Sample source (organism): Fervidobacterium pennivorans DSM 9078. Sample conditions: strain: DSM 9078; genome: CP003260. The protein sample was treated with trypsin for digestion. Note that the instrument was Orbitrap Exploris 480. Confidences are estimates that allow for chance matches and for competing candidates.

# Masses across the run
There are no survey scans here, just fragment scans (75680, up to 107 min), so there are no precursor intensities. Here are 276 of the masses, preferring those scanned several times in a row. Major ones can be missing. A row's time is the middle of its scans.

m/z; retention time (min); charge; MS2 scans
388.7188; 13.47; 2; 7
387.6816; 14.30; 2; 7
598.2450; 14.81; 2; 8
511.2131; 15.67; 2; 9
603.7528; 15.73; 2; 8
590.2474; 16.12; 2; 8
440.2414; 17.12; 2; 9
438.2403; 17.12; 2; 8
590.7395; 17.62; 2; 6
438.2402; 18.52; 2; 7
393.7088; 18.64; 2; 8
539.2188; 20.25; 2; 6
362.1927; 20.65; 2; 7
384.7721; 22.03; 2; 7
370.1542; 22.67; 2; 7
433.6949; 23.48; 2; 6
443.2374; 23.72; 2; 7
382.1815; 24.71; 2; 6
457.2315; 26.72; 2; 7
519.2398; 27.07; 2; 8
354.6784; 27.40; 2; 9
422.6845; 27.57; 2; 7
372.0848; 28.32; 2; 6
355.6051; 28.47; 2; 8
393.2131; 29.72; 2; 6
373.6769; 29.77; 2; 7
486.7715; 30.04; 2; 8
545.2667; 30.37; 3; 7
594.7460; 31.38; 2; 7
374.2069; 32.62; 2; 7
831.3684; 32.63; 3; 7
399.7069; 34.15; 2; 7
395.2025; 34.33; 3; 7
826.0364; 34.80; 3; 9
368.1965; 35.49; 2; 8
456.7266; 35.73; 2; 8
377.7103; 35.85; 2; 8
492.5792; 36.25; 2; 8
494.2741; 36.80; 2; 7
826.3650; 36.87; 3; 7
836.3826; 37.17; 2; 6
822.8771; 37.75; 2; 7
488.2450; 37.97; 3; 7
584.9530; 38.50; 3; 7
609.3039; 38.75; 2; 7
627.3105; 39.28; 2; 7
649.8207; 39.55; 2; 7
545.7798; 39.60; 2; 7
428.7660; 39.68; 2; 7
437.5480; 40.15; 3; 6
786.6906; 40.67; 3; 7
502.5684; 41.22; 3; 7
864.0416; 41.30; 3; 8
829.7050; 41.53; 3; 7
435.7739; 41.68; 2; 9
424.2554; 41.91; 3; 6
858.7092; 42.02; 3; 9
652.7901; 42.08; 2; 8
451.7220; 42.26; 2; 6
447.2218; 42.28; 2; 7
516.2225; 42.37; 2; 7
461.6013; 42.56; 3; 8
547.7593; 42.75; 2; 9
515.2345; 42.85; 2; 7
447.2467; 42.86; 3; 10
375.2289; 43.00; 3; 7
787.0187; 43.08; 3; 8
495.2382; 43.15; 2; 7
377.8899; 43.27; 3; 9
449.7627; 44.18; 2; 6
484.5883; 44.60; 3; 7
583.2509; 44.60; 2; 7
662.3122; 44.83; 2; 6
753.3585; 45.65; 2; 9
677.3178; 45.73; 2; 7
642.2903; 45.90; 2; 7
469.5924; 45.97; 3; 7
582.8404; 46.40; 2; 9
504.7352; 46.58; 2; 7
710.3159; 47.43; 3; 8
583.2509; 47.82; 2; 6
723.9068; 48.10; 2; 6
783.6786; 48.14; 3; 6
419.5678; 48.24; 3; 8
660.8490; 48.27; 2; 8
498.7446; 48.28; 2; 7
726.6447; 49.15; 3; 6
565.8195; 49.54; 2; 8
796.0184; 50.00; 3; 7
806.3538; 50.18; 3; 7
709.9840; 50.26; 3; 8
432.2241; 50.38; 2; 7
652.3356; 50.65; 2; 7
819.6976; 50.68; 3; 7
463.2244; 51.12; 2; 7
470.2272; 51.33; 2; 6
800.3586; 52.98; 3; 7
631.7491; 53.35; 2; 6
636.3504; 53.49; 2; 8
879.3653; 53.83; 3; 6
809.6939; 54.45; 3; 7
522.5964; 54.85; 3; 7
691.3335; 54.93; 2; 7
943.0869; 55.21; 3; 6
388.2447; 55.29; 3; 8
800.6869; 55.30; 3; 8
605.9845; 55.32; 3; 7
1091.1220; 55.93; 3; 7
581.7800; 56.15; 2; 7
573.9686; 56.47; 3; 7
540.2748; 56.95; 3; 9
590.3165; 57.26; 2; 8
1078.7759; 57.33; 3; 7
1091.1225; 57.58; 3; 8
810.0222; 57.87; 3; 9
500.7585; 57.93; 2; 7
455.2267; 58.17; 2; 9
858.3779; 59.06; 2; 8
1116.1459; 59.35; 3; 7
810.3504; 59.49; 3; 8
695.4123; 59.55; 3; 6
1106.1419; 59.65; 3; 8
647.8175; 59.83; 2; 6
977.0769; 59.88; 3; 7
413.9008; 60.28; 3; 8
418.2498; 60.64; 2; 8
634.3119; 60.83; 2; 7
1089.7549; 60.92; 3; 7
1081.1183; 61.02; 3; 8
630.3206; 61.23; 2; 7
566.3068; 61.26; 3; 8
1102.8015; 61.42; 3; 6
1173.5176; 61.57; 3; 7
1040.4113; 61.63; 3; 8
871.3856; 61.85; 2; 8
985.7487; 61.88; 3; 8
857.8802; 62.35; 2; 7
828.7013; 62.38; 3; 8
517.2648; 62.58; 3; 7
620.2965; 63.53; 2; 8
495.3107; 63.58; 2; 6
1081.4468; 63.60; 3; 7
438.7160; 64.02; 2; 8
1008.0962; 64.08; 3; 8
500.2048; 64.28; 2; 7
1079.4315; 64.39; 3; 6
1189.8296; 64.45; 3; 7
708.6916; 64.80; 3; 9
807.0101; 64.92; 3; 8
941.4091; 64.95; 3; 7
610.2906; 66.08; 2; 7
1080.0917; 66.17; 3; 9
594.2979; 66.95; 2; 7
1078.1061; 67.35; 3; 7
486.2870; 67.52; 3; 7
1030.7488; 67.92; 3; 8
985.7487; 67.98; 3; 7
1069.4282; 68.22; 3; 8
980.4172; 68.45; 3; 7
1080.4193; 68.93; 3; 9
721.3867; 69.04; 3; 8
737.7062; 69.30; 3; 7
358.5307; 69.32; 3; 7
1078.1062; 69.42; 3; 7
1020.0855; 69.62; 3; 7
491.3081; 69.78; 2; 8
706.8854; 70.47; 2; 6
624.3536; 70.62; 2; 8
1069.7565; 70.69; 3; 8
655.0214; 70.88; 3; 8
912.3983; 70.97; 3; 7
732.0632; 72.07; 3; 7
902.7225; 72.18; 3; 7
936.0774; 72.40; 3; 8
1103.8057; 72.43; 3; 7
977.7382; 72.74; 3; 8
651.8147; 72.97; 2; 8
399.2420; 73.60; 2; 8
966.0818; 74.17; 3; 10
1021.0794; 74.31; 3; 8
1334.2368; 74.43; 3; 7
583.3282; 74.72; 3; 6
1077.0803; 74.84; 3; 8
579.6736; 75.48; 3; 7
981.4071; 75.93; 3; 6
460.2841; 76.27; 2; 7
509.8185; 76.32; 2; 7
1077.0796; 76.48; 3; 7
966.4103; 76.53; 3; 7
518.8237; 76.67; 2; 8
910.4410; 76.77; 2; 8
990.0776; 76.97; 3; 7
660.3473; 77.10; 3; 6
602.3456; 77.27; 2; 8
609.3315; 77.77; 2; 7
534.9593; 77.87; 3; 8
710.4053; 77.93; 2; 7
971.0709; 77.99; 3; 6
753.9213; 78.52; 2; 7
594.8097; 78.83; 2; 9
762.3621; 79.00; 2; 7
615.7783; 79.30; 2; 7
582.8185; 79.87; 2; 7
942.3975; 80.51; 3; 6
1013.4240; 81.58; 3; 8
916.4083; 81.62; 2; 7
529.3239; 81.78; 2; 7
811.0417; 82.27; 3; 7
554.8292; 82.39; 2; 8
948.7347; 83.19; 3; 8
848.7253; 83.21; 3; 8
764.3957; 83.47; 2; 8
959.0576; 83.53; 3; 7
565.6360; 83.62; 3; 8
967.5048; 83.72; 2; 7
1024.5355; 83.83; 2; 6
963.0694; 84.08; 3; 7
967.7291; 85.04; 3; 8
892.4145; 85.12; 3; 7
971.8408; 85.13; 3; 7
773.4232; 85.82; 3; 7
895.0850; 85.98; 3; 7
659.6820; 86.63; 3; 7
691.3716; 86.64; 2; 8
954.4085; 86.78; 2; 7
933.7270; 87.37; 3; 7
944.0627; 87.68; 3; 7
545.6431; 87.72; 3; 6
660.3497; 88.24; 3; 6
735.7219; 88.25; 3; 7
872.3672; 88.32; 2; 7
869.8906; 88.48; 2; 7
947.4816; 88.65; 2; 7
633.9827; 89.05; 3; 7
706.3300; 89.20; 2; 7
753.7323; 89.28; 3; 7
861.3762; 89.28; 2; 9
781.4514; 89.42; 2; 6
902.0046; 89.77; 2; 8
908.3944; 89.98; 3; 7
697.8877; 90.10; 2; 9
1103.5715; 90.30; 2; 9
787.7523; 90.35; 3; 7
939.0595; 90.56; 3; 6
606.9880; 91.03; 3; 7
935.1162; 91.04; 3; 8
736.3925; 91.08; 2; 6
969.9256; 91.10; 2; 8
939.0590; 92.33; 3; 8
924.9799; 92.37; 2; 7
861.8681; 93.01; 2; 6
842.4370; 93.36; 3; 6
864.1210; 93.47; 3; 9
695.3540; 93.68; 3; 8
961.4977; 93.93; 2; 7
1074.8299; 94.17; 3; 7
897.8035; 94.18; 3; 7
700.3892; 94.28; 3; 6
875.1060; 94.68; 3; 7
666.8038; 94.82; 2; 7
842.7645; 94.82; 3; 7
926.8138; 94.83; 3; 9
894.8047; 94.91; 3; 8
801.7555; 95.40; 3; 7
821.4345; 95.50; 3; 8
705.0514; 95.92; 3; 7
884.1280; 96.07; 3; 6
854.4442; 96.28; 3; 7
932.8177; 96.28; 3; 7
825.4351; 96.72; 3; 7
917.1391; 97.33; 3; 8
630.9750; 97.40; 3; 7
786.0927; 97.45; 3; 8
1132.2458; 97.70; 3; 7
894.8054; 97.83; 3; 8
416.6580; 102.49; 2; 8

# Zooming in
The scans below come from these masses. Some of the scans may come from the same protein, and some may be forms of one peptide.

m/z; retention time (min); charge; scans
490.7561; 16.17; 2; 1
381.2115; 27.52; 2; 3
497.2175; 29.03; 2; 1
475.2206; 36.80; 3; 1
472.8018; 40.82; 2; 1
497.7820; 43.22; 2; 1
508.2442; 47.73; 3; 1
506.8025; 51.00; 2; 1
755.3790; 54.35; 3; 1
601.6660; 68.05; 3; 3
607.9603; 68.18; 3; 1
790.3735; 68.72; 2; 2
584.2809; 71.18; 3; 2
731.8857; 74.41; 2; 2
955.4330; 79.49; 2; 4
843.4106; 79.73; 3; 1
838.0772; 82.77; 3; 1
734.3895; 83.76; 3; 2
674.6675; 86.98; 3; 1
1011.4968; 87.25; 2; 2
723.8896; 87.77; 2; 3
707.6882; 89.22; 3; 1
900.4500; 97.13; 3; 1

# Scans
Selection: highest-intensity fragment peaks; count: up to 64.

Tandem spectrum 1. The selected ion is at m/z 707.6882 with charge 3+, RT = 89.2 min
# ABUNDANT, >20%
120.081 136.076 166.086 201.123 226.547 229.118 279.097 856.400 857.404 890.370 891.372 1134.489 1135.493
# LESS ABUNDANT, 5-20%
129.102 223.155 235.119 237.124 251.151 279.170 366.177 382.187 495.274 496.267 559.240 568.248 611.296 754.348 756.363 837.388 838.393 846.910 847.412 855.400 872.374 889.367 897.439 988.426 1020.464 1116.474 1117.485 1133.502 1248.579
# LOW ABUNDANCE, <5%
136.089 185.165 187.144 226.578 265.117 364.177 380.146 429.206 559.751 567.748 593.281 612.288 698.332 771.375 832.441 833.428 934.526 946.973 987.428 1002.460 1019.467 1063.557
Assigned peaks: y7 934.526, y8 1063.557, y13 2+ 846.910, y14 2+ 897.439, y15 2+ 946.973, b2 229.118, y1-H2O 129.102, y13-NH3 2+ 838.393, a2 201.123, immonium F 120.081, immonium Y 136.076, y13 2+ M+1 847.412
Proposed sequence: DLVTYEEAHEFIERLEK (weak, 55%)

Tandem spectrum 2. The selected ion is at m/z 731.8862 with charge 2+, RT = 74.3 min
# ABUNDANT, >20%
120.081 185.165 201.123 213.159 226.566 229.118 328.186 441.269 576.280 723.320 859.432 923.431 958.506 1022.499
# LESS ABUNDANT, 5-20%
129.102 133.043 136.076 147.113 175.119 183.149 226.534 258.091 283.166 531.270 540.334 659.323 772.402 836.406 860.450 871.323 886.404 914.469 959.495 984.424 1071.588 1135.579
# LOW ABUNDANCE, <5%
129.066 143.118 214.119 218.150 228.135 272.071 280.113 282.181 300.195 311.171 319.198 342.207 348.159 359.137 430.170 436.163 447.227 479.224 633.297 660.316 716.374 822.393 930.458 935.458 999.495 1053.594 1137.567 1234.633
Assigned peaks: y1 147.113, y2 218.150, y3 319.198, y4 479.224, y5 576.280, y6 723.320, y7 836.406, y8 923.431, y9 1022.499, y10 1135.579, b2 229.118, b3 328.186, b4 441.269, b5 540.334, y1-H2O 129.102, y7-CH4SO 772.402, y8-CH4SO 859.432, y9-CH4SO 958.506, y10-CH4SO 1071.588, a2 201.123, a3 300.195, internal IV-CO 185.165, internal IV 213.159, internal PC[Carbamidomethyl] 258.091, internal SIM[Oxidation] 348.159, internal PC[Carbamidomethyl]T 359.137, internal VSIM[Oxidation] 447.227, immonium C(cam) 133.043
Proposed sequence: DIVLVSIM[Oxidation]PC[Carbamidomethyl]TAK (very strong, 99%)

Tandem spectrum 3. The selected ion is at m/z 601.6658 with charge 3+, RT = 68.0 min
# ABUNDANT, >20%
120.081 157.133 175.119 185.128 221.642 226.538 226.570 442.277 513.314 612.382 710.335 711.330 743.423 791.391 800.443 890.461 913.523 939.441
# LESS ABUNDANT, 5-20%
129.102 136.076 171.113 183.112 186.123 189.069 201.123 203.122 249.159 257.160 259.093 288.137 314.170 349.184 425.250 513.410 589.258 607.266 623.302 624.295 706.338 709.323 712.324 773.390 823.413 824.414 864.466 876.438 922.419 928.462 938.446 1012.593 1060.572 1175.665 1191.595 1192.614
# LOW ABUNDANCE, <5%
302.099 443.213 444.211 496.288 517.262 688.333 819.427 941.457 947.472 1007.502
Assigned peaks: y1 175.119, y4 442.277, y4 2+ 221.642, y5 513.314, y5 2+ 257.160, y6 612.382, y7 743.423, y8 800.443, y9 913.523, y10 1012.593, y11 1175.665, b2 185.128, b3 314.170, b4 443.213, b7 791.391, b8 890.461, b10 1060.572, b11 1191.595, y4-NH3 425.250, y5-NH3 496.288, a2 157.133, internal IG 171.113, internal GK 186.123, internal GM 189.069, internal EE 259.093, internal GMV 288.137, internal GKY 349.184, internal EEGK 444.211, immonium Y 136.076
Proposed sequence: AIEEGKYVIGMVAPAVR (very strong, 99%)

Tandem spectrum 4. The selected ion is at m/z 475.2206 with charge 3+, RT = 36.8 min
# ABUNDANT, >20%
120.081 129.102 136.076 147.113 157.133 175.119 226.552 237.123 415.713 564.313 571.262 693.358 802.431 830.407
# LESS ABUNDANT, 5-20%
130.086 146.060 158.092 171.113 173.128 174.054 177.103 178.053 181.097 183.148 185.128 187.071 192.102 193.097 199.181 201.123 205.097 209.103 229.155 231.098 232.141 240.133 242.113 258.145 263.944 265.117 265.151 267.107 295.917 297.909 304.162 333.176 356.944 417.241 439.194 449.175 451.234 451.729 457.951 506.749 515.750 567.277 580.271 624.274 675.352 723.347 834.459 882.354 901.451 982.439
Assigned peaks: y1 175.119, y2 304.162, y3 417.241, y4 564.313, y5 693.358, y6 830.407, y6 2+ 415.713, y7 901.451, y7 2+ 451.234, y8 2+ 515.750, y9 2+ 580.271, b2 265.117, y1-NH3 158.092, y5-H2O 675.352, y8-H2O 2+ 506.749, y9-H2O 2+ 571.262, a2 237.123, internal AH 209.103, internal HE 267.107, immonium F 120.081, immonium Y 136.076
Proposed sequence: TYEEAHEFIER (very strong, 99%)

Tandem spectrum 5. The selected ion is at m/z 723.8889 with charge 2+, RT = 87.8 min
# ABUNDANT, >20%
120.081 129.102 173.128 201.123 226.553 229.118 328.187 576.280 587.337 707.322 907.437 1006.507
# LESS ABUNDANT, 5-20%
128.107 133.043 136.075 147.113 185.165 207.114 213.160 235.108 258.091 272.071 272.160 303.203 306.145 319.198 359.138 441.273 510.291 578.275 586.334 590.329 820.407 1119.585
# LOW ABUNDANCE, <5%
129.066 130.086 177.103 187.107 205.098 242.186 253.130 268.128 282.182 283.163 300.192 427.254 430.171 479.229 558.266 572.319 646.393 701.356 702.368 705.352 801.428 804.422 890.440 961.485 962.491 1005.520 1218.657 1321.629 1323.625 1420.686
Against scan 2, this peptide measures about 15.99 Da lighter. Shared peaks include that scan's b2, b3, b4, y1, y3, y4 and y5. Moved by the same mass: scan 2's y6 to 707.322, y7 to 820.407, y8 to 907.437, y9 to 1006.507, y10 to 1119.585.
Assigned peaks: y1 147.113, y3 319.198, y4 479.229, y5 576.280, y6 707.322, y7 820.407, y8 907.437, y9 1006.507, y10 1119.585, y11 1218.657, b2 229.118, b3 328.187, b4 441.273, y1-H2O 129.102, y1-NH3 130.086, y5-H2O 558.266, a2 201.123, a3 300.192, internal IV-CO 185.165, internal VS 187.107, internal IV 213.160, internal PC[Carbamidomethyl] 258.091, internal PC[Carbamidomethyl]T 359.138, immonium C(cam) 133.043
Proposed sequence: DIVLVSIMPC[Carbamidomethyl]TAK (very strong, 99%)

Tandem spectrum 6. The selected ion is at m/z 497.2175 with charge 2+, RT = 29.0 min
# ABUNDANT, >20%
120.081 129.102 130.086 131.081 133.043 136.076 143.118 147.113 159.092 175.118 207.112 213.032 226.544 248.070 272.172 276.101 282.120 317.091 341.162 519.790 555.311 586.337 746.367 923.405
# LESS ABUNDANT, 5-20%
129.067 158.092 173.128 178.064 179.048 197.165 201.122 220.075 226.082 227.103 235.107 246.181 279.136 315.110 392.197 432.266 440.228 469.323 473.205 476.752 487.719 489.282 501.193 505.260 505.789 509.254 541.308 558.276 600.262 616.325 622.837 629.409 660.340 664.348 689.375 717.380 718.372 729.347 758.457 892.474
Assigned peaks: y1 147.113, y2 246.181, y3 432.266, y4 489.282, y5 586.337, y6 746.367, b2 248.070, y1-H2O 129.102, y1-NH3 130.086, y6-NH3 729.347, a2 220.075, internal C[Carbamidomethyl]PG 315.110, internal PGW 341.162, internal PGWV 440.228, internal C[Carbamidomethyl]PGW 501.193, immonium C(cam) 133.043, immonium W 159.092
Proposed sequence: SC[Carbamidomethyl]C[Carbamidomethyl]PGWVK (very strong, 99%)

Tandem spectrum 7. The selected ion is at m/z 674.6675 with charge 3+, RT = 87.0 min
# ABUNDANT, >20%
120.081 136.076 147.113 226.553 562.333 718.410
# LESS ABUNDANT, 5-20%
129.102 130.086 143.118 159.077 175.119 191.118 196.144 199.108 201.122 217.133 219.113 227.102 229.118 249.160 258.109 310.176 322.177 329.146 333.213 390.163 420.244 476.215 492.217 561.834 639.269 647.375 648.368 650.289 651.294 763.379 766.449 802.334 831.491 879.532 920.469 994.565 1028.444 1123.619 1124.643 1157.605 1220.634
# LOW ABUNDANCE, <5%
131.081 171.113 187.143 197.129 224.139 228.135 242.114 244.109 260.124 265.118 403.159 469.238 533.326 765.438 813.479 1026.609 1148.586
Assigned peaks: y1 147.113, y3 333.213, y4 420.244, y5 533.326, y6 647.375, y7 718.410, y8 831.491, y9 994.565, y10 1123.619, y11 1220.634, b2 219.113, b4 476.215, b5 639.269, b6 802.334, b8 1028.444, y1-H2O 129.102, y1-NH3 130.086, y8-H2O 813.479, a2 191.118, internal PE-CO 199.108, internal LS 201.122, internal PE 227.102, internal NL 228.135, internal EQ 258.109, internal AEQ 329.146, internal YPE 390.163, immonium F 120.081, immonium Y 136.076
Proposed sequence: FAEQYYPEYLANLSSVK (very strong, 99%)

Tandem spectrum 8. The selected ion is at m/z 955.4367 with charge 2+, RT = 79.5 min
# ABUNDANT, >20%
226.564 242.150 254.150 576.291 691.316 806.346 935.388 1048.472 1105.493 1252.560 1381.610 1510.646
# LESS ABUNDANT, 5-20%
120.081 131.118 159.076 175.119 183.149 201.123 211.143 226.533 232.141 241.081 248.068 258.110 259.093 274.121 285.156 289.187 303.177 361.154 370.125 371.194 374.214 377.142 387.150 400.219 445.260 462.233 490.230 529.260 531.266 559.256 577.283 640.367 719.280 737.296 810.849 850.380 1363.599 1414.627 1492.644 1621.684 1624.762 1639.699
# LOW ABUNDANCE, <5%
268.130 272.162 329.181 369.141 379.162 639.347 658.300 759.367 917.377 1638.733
Assigned peaks: y1 175.119, y2 232.141, y3 303.177, y4 374.214, y6 576.291, y7 691.316, y8 806.346, y9 935.388, y10 1048.472, y11 1105.493, y12 1252.560, y13 1381.610, y14 1510.646, b2 159.076, b3 272.162, b4 400.219, b5 529.260, b6 658.300, y9-H2O 917.377, y13-H2O 1363.599, y14-H2O 1492.644, y15-NH3 1621.684, y15-H2O 2+ 810.849, b3-H2O 254.150, internal SL 201.123, internal EE-H2O 241.081, internal LQ 242.150, internal QE 258.110, internal EE 259.093, internal MAA 274.121, internal SLQ 329.181, internal QEE-H2O 369.141, internal LQE 371.194, internal QEE 387.150, immonium F 120.081
Proposed sequence: ASLQEEFGLEDDMAAAGR (very strong, 99%)

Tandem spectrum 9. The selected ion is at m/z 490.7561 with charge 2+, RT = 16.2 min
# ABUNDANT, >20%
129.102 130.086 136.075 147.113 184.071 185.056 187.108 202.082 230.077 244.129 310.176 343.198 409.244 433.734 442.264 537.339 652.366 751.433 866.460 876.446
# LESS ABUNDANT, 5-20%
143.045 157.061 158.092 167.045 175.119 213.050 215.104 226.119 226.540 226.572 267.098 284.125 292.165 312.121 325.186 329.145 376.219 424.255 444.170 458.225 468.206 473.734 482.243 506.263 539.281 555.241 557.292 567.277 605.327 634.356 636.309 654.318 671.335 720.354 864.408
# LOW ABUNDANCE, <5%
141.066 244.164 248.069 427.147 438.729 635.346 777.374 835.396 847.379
Assigned peaks: y1 147.113, y2 310.176, y3 409.244, y4 537.339, y5 652.366, y6 751.433, y6 2+ 376.219, y7 866.460, y7 2+ 433.734, b2 230.077, b3 329.145, b4 444.170, b6 671.335, y1-H2O 129.102, y1-NH3 130.086, y2-H2O 292.165, y5-H2O 634.356, b2-NH3 213.050, b3-NH3 312.121, b4-NH3 427.147, b5-NH3 555.241, a2 202.082, precursor-NH3 2+ 482.243, internal DV-CO 187.108, internal DV 215.104, internal DK 244.129, internal VDK 343.198, internal VDKV 442.264, internal DVDK 458.225, internal DKVY 506.263, immonium Y 136.075
Proposed sequence: NDVDKVYK (very strong, 99%)

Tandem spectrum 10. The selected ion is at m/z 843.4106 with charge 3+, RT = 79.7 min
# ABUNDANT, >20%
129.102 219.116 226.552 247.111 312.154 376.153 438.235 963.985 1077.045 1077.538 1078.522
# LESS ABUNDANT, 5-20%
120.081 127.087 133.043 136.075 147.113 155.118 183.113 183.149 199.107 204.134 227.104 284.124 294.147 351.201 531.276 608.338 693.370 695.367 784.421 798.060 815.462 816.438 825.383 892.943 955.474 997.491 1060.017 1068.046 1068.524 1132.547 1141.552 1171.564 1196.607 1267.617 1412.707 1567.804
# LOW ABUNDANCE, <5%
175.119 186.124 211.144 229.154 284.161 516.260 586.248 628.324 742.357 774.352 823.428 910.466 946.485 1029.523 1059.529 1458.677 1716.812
Assigned peaks: y1 147.113, y2 204.134, y3 351.201, y4 438.235, y6 608.338, y7 695.367, y8 823.428, y9 910.466, y10 997.491, y15 1567.804, y15 2+ 784.421, y18 2+ 963.985, y20 2+ 1077.045, y21 2+ 1141.552, b2 247.111, b3 376.153, y1-H2O 129.102, y2-H2O 186.124, y18-NH3 2+ 955.474, y20-H2O 2+ 1068.046, y20-NH3 2+ 1068.524, y21-H2O 2+ 1132.547, b2-CH4SO 183.113, b3-CH4SO 312.154, a2 219.116, internal EP-CO 199.107, internal EP 227.104, internal PEPFD 586.248, immonium F 120.081, y20 2+ M+1 1077.538
Proposed sequence: M[Oxidation]VEPEPFDRPFGLSSQSGLSFGK (very strong, 99%)

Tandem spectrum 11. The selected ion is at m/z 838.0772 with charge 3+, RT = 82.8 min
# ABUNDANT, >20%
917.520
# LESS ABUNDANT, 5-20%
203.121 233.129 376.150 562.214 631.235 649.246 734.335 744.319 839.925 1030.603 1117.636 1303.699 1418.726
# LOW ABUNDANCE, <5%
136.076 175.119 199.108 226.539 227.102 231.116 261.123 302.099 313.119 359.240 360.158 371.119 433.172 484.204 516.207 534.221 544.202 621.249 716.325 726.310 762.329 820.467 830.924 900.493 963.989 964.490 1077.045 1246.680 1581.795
Relative to scan 10, this peptide measures about 16.00 Da lighter. Shared peaks include scan 10's y18 2+ and y20 2+. Shifted by that mass: scan 10's b2 to 231.116, b3 to 360.158.
Assigned peaks: y18 2+ 963.989, y20 2+ 1077.045, b2 231.116, b3 360.158, a2 203.121, y18 2+ M+1 964.490
Proposed sequence: MVEPEPFDRPFGLSSQSGLSFGK (weak, 60%)

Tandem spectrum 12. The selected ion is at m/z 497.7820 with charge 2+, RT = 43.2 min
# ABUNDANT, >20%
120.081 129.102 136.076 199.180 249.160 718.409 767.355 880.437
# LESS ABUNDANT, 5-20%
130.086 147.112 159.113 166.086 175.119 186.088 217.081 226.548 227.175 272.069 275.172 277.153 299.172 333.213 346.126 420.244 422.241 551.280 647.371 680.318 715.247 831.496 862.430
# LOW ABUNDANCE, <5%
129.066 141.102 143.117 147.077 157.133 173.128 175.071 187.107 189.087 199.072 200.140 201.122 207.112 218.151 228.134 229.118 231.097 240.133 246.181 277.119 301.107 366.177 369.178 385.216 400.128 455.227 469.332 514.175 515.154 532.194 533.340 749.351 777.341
Against scan 7, the neutral mass is about 1027.43 Da lighter. Recurring here: that scan's y1, y3, y4, y6, y7 and y8.
Assigned peaks: y1 147.112, y2 246.181, y3 333.213, y4 420.244, y6 647.371, y7 718.409, y8 831.496, b2 277.153, y1-H2O 129.102, y1-NH3 130.086, a2 249.160, internal LAN 299.172, immonium Y 136.076
Proposed sequence: YLANLSSVK (very strong, 99%)

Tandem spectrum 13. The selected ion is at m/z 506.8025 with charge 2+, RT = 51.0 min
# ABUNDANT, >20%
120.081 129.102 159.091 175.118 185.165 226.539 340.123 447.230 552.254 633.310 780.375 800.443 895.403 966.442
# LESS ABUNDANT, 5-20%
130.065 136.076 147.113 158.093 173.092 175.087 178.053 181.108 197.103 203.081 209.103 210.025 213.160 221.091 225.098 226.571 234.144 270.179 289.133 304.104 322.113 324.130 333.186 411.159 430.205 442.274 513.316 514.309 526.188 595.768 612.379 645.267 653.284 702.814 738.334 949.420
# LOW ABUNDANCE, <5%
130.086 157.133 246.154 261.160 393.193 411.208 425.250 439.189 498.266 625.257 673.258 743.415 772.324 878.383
Compared with scan 3, the neutral mass is about 790.39 Da lighter. Shared peaks include scan 3's y1, y4, y5, y6, y7 and y8. Shifted by that mass: scan 3's b10 to 270.179 (b3 here).
Assigned peaks: y1 175.118, y4 442.274, y5 513.316, y6 612.379, y7 743.415, y8 800.443, b2 213.160, b3 270.179, y1-NH3 158.093, y4-NH3 425.250, a2 185.165
Proposed sequence: VIGMVAPAVR (very strong, 99%)

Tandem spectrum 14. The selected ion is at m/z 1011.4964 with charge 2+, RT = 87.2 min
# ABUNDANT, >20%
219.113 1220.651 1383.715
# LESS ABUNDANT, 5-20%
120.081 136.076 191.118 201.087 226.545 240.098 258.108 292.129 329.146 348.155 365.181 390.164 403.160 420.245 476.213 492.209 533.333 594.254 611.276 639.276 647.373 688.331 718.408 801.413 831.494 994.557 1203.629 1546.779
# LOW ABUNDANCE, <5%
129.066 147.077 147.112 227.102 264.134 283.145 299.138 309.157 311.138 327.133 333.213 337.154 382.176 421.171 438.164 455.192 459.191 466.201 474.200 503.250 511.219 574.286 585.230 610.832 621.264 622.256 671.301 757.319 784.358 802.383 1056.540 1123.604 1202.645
Same neutral mass as scan 7, in a different charge state and at about the same time. Shared peaks include that scan's y4, y5, y6, y7, y8, y9, y10 and y11.
Assigned peaks: y1 147.112, y3 333.213, y4 420.245, y5 533.333, y6 647.373, y7 718.408, y8 831.494, y9 994.557, y10 1123.604, y11 1220.651, y11 2+ 610.832, y12 1383.715, y13 1546.779, b2 219.113, b3 348.155, b4 476.213, b5 639.276, y11-H2O 1202.645, y11-NH3 1203.629, b4-NH3 459.191, b5-H2O 621.264, b5-NH3 622.256, a2 191.118, internal AE 201.087, internal PE 227.102, internal EQ-H2O 240.098, internal EQ 258.108, internal QY-CO 264.134, internal QY 292.129, internal YY-CO 299.138, internal YY 327.133, internal AEQ 329.146, internal YPE 390.164, internal EQY-H2O 403.160, internal EQY 421.171, internal QYY 455.192, internal AEQY 492.209, internal PEYL 503.250, internal PEYLA 574.286, internal PEYLAN 688.331, immonium F 120.081, immonium Y 136.076
Proposed sequence: FAEQYYPEYLANLSSVK (very strong, 99%)

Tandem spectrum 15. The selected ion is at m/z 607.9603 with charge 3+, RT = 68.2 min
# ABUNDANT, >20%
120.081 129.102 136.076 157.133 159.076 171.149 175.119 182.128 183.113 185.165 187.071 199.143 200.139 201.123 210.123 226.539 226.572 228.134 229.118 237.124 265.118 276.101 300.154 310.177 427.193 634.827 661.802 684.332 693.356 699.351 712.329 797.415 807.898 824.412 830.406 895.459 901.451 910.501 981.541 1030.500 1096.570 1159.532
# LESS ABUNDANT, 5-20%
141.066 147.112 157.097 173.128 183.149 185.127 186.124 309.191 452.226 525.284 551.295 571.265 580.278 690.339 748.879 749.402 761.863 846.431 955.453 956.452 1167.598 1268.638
Against scan 4, the neutral mass is about 398.22 Da heavier. Shared peaks include that scan's y1, y5, y6, y7 and y9 2+.
Assigned peaks: y1 175.119, y5 693.356, y6 830.406, y7 901.451, y8 1030.500, y9 1159.532, y9 2+ 580.278, y10 2+ 661.802, y11 2+ 712.329, y12 2+ 761.863, b2 187.071, b3 300.154, y9-H2O 2+ 571.265, a2 159.076, immonium F 120.081, immonium Y 136.076
Proposed sequence: ADLVTYEEAHEFIER (very strong, 99%)

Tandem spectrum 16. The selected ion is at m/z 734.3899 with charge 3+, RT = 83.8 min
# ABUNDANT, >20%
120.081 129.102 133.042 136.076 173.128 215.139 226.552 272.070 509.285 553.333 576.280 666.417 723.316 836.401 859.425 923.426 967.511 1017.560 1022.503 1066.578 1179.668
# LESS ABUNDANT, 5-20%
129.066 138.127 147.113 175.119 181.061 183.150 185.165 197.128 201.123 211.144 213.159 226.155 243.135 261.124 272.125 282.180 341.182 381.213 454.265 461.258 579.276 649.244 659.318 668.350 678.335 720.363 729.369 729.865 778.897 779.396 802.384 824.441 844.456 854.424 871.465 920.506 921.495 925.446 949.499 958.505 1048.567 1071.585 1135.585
Relative to scan 2, the neutral mass is about 738.39 Da heavier. Recurring here: that scan's y1, y5, y6, y7, y8, y9 and y10. Shifted by that mass: that scan's b2 to 967.511 (b9 here), b3 to 1066.578 (b10 here), b4 to 1179.668 (b11 here).
Assigned peaks: y1 147.113, y5 576.280, y6 723.316, y7 836.401, y8 923.426, y9 1022.503, y10 1135.585, y15 2+ 844.456, b2 243.135, b8 854.424, b9 967.511, b10 1066.578, b11 1179.668, y1-H2O 129.102, y2-NH3 201.123, y6-CH4SO 659.318, y9-CH4SO 958.505, y10-CH4SO 1071.585, b4-H2O 381.213, b9-H2O 949.499, b10-H2O 1048.567, a2 215.139, internal GVD 272.125, internal DPK 341.182, internal PKDI 454.265, internal PKDIV 553.333, internal PKDIVL 666.417, immonium C(cam) 133.042
Proposed sequence: EIGVDPKDIVLVSIM[Oxidation]PC[Carbamidomethyl]TAK (very strong, 99%)

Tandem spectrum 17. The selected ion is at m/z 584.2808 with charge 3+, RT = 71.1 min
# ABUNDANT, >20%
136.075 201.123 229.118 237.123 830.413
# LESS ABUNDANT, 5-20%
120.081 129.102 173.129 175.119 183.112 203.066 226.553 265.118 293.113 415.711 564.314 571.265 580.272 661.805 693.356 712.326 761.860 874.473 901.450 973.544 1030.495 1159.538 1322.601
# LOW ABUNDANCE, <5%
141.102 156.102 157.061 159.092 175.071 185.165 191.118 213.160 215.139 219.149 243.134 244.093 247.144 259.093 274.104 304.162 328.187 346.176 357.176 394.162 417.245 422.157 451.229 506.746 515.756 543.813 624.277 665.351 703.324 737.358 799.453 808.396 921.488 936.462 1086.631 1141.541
Against scan 15, this peptide measures about 71.04 Da lighter. Shared peaks include that scan's y6, y7, y8, y9, y9 2+, y10 2+, y11 2+ and y12 2+. Moved by the same mass: that scan's b3 to 229.118 (b2 here).
Assigned peaks: y1 175.119, y2 304.162, y3 417.245, y4 564.314, y5 693.356, y6 830.413, y6 2+ 415.711, y7 901.450, y7 2+ 451.229, y8 1030.495, y8 2+ 515.756, y9 1159.538, y9 2+ 580.272, y10 1322.601, y10 2+ 661.805, y11 2+ 712.326, y12 2+ 761.860, b2 229.118, b3 328.187, y8-H2O 2+ 506.746, y9-H2O 2+ 571.265, b6-H2O 703.324, a2 201.123, internal LV-CO 185.165, internal LV 213.160, internal IE-CO 215.139, internal TY-CO 237.123, internal IE 243.134, internal EE 259.093, internal TY 265.118, internal YE 293.113, internal TYE 394.162, internal YEE 422.157, immonium F 120.081, immonium Y 136.075
Proposed sequence: DLVTYEEAHEFIER (very strong, 99%)

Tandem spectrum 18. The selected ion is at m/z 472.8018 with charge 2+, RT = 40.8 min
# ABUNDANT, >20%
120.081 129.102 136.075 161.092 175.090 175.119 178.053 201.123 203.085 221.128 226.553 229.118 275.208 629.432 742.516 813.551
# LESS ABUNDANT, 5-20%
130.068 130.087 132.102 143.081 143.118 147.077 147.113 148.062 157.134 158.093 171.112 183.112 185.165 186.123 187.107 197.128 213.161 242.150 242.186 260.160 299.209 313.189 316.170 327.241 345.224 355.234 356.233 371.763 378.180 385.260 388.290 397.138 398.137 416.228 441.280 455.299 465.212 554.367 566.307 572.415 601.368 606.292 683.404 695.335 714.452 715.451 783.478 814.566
Assigned peaks: y1 147.113, y2 275.208, y3 388.290, y5 572.415, y6 629.432, y7 742.516, y7 2+ 371.763, y8 813.551, b2 203.085, b3 316.170, y1-H2O 129.102, y1-NH3 130.087, a2 175.090, internal ALG 242.150, internal ALGA 313.189, internal LGAI 355.234
Proposed sequence: MALGAIIKK (very strong, 99%)

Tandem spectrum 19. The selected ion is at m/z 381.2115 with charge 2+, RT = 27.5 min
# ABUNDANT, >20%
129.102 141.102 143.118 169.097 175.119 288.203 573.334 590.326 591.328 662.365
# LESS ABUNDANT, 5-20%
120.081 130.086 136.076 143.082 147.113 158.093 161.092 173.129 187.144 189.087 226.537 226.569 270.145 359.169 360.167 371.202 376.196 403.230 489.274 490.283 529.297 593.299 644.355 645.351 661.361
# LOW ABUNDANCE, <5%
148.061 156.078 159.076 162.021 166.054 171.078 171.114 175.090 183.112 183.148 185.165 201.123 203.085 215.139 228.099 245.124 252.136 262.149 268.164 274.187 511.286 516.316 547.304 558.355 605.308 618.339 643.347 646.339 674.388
Assigned peaks: y1 175.119, y2 288.203, y3 403.230, y4 516.316, y5 573.334, y6 674.388, b2 189.087, y1-NH3 158.093, b2-H2O 171.078, b3-H2O 228.099, a2 161.092
Proposed sequence: STGIDIR (very strong, 99%)

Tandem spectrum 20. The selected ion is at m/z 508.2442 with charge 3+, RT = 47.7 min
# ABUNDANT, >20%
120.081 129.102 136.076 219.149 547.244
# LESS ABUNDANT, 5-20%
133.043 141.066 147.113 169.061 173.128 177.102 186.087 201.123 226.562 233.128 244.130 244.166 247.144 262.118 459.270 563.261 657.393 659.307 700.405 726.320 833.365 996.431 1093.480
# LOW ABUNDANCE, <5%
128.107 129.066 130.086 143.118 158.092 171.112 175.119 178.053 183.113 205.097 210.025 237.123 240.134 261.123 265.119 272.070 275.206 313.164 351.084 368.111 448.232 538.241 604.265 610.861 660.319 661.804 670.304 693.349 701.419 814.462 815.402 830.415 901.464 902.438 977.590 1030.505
Compared with scan 4, this peptide measures about 99.07 Da heavier. Shared peaks include scan 4's y1, y5, y6 and y7.
Assigned peaks: y1 175.119, y5 693.349, y6 830.415, y7 901.464, y8 1030.505, y10 2+ 661.804, b2 201.123, y1-NH3 158.092, b2-H2O 183.113, b5-H2O 604.265, a2 173.128, immonium F 120.081, immonium Y 136.076
Proposed sequence: VTYEEAHEFIER (moderate, 80%)

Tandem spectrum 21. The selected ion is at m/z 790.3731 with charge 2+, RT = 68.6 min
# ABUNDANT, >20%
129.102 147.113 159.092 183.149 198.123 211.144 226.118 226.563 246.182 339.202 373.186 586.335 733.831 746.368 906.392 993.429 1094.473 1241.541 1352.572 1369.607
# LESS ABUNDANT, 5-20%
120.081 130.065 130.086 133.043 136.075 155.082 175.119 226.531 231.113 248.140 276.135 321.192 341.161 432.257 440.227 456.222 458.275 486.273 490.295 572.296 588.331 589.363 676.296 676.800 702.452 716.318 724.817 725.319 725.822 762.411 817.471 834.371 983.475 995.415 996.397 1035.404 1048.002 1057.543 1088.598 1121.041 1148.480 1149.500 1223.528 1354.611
Against scan 6, this peptide measures about 586.31 Da heavier. Recurring here: that scan's y1, y2, y3, y5 and y6. Moved by the same mass: scan 6's b2 to 834.371 (b7 here).
Assigned peaks: y1 147.113, y2 246.182, y3 432.257, y5 586.335, y6 746.368, y7 906.392, y8 993.429, y9 1094.473, y10 1241.541, y11 1369.607, y12 2+ 733.831, b2 211.144, b3 339.202, b4 486.273, b7 834.371, b10 1148.480, y1-H2O 129.102, y1-NH3 130.086, y10-H2O 1223.528, y11-NH3 1352.572, y11-H2O 2+ 676.296, y11-NH3 2+ 676.800, y12-H2O 2+ 724.817, y12-NH3 2+ 725.319, b3-H2O 321.192, a2 183.149, a4 458.275, internal PG 155.082, internal PQ-CO 198.123, internal PQ 226.118, internal QF-CO 248.140, internal QF 276.135, internal PGW 341.161, internal PQF 373.186, internal PGWV 440.227, immonium F 120.081, immonium C(cam) 133.043, immonium W 159.092, y12-NH3 2+ M+1 725.822
Proposed sequence: LPQFTSC[Carbamidomethyl]C[Carbamidomethyl]PGWVK (very strong, 99%)

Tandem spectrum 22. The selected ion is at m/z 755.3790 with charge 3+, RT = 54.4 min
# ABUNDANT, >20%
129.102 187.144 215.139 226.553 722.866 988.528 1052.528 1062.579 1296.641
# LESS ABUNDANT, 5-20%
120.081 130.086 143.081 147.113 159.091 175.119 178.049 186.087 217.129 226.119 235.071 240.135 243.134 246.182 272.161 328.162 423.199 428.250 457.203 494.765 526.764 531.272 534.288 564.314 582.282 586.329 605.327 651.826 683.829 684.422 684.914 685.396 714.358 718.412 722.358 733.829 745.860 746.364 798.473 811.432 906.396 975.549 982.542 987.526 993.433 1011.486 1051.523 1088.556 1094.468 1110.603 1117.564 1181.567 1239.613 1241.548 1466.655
Compared with scan 21, this peptide measures about 684.38 Da heavier. Shared peaks include that scan's y2, y5, y6, y7, y8, y9, y10 and y12 2+.
Assigned peaks: y1 147.113, y2 246.182, y5 586.329, y6 746.364, y7 906.396, y8 993.433, y9 1094.468, y10 1241.548, y12 1466.655, y12 2+ 733.829, y17 2+ 1011.486, b2 243.134, b4 428.250, b6 685.396, b7 798.473, y1-H2O 129.102, y1-NH3 130.086, a2 215.139, immonium F 120.081, immonium W 159.091
Proposed sequence: LEKGEKLPQFTSC[Carbamidomethyl]C[Carbamidomethyl]PGWVK (very strong, 99%)

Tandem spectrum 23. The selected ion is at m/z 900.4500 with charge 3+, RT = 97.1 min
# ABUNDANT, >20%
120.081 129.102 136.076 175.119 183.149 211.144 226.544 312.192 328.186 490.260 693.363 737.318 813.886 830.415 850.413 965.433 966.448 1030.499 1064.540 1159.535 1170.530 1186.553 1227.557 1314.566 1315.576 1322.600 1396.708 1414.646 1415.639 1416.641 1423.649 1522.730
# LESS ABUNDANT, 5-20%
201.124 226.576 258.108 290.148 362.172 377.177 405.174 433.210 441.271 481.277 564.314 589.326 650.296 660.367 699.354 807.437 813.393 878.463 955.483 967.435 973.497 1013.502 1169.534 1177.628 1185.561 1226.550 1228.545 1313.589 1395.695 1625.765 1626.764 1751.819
Against scan 15, the neutral mass is about 877.47 Da heavier. The peaks in common include scan 15's y1, y5, y6, y8 and y9. Shifted by that mass: scan 15's b2 to 1064.540 (b10 here), b3 to 1177.628 (b11 here).
Assigned peaks: y1 175.119, y4 564.314, y5 693.363, y6 830.415, y8 1030.499, y9 1159.535, y10 1322.600, y11 1423.649, y12 1522.730, b4 490.260, b5 589.326, b6 660.367, b7 807.437, b8 878.463, b10 1064.540, b11 1177.628, y6-NH3 813.393, b2-NH3 211.144, internal AAD 258.108, internal AFA 290.148, internal DLV 328.186, internal VFD 362.172, internal FAAD 405.174, internal FDVA 433.210, immonium F 120.081, immonium Y 136.076
Proposed sequence: KVFDVAFAADLVTYEEAHEFIER (very strong, 99%)

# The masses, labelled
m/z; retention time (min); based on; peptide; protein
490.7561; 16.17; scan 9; NDVDKVYK; Hydrogenase, Fe-only (H9UBT3)
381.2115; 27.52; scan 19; STGIDIR; Hydrogenase, Fe-only (H9UBT3)
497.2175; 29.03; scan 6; SC[Carbamidomethyl]C[Carbamidomethyl]PGWVK; Hydrogenase, Fe-only (H9UBT3)
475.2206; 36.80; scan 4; TYEEAHEFIER; Hydrogenase, Fe-only (H9UBT3)
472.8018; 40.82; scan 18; MALGAIIKK; Hydrogenase, Fe-only (H9UBT3)
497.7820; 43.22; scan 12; YLANLSSVK; Hydrogenase, Fe-only (H9UBT3)
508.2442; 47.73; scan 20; VTYEEAHEFIER (uncertain); Hydrogenase, Fe-only (H9UBT3), if the peptide is right
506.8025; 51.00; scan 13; VIGMVAPAVR; Hydrogenase, Fe-only (H9UBT3)
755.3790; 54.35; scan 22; LEKGEKLPQFTSC[Carbamidomethyl]C[Carbamidomethyl]PGWVK; Hydrogenase, Fe-only (H9UBT3)
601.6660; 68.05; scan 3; AIEEGKYVIGMVAPAVR; Hydrogenase, Fe-only (H9UBT3)
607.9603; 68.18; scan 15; ADLVTYEEAHEFIER; Hydrogenase, Fe-only (H9UBT3)
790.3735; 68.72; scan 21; LPQFTSC[Carbamidomethyl]C[Carbamidomethyl]PGWVK; Hydrogenase, Fe-only (H9UBT3)
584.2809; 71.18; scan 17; DLVTYEEAHEFIER; Hydrogenase, Fe-only (H9UBT3)
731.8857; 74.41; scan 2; DIVLVSIM[Oxidation]PC[Carbamidomethyl]TAK; Hydrogenase, Fe-only (H9UBT3)
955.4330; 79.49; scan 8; ASLQEEFGLEDDMAAAGR; Hydrogenase, Fe-only (H9UBT3)
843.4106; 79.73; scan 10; M[Oxidation]VEPEPFDRPFGLSSQSGLSFGK; Hydrogenase, Fe-only (H9UBT3)
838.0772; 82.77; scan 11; MVEPEPFDRPFGLSSQSGLSFGK (uncertain); Hydrogenase, Fe-only (H9UBT3), if the peptide is right
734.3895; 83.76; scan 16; EIGVDPKDIVLVSIM[Oxidation]PC[Carbamidomethyl]TAK; Hydrogenase, Fe-only (H9UBT3)
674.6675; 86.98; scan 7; FAEQYYPEYLANLSSVK; Hydrogenase, Fe-only (H9UBT3)
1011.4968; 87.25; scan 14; FAEQYYPEYLANLSSVK; Hydrogenase, Fe-only (H9UBT3)
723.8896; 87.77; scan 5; DIVLVSIMPC[Carbamidomethyl]TAK; Hydrogenase, Fe-only (H9UBT3)
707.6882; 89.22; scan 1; DLVTYEEAHEFIERLEK (uncertain); Hydrogenase, Fe-only (H9UBT3), if the peptide is right
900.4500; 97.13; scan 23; KVFDVAFAADLVTYEEAHEFIER; Hydrogenase, Fe-only (H9UBT3)

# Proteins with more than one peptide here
- Scans 2, 3, 4, 5, 6, 7, 8, 9, 10, 12, 13, 14, 15, 16, 17, 18, 19, 21, 22 and 23: 18 peptides of Hydrogenase, Fe-only (Ferpe_0862, H9UBT3). These scans cover residues 206-248, 260-318, 322-330, 335-354 and 382-411 of its 668 residues. Scans 1, 11 and 20 may belong here too.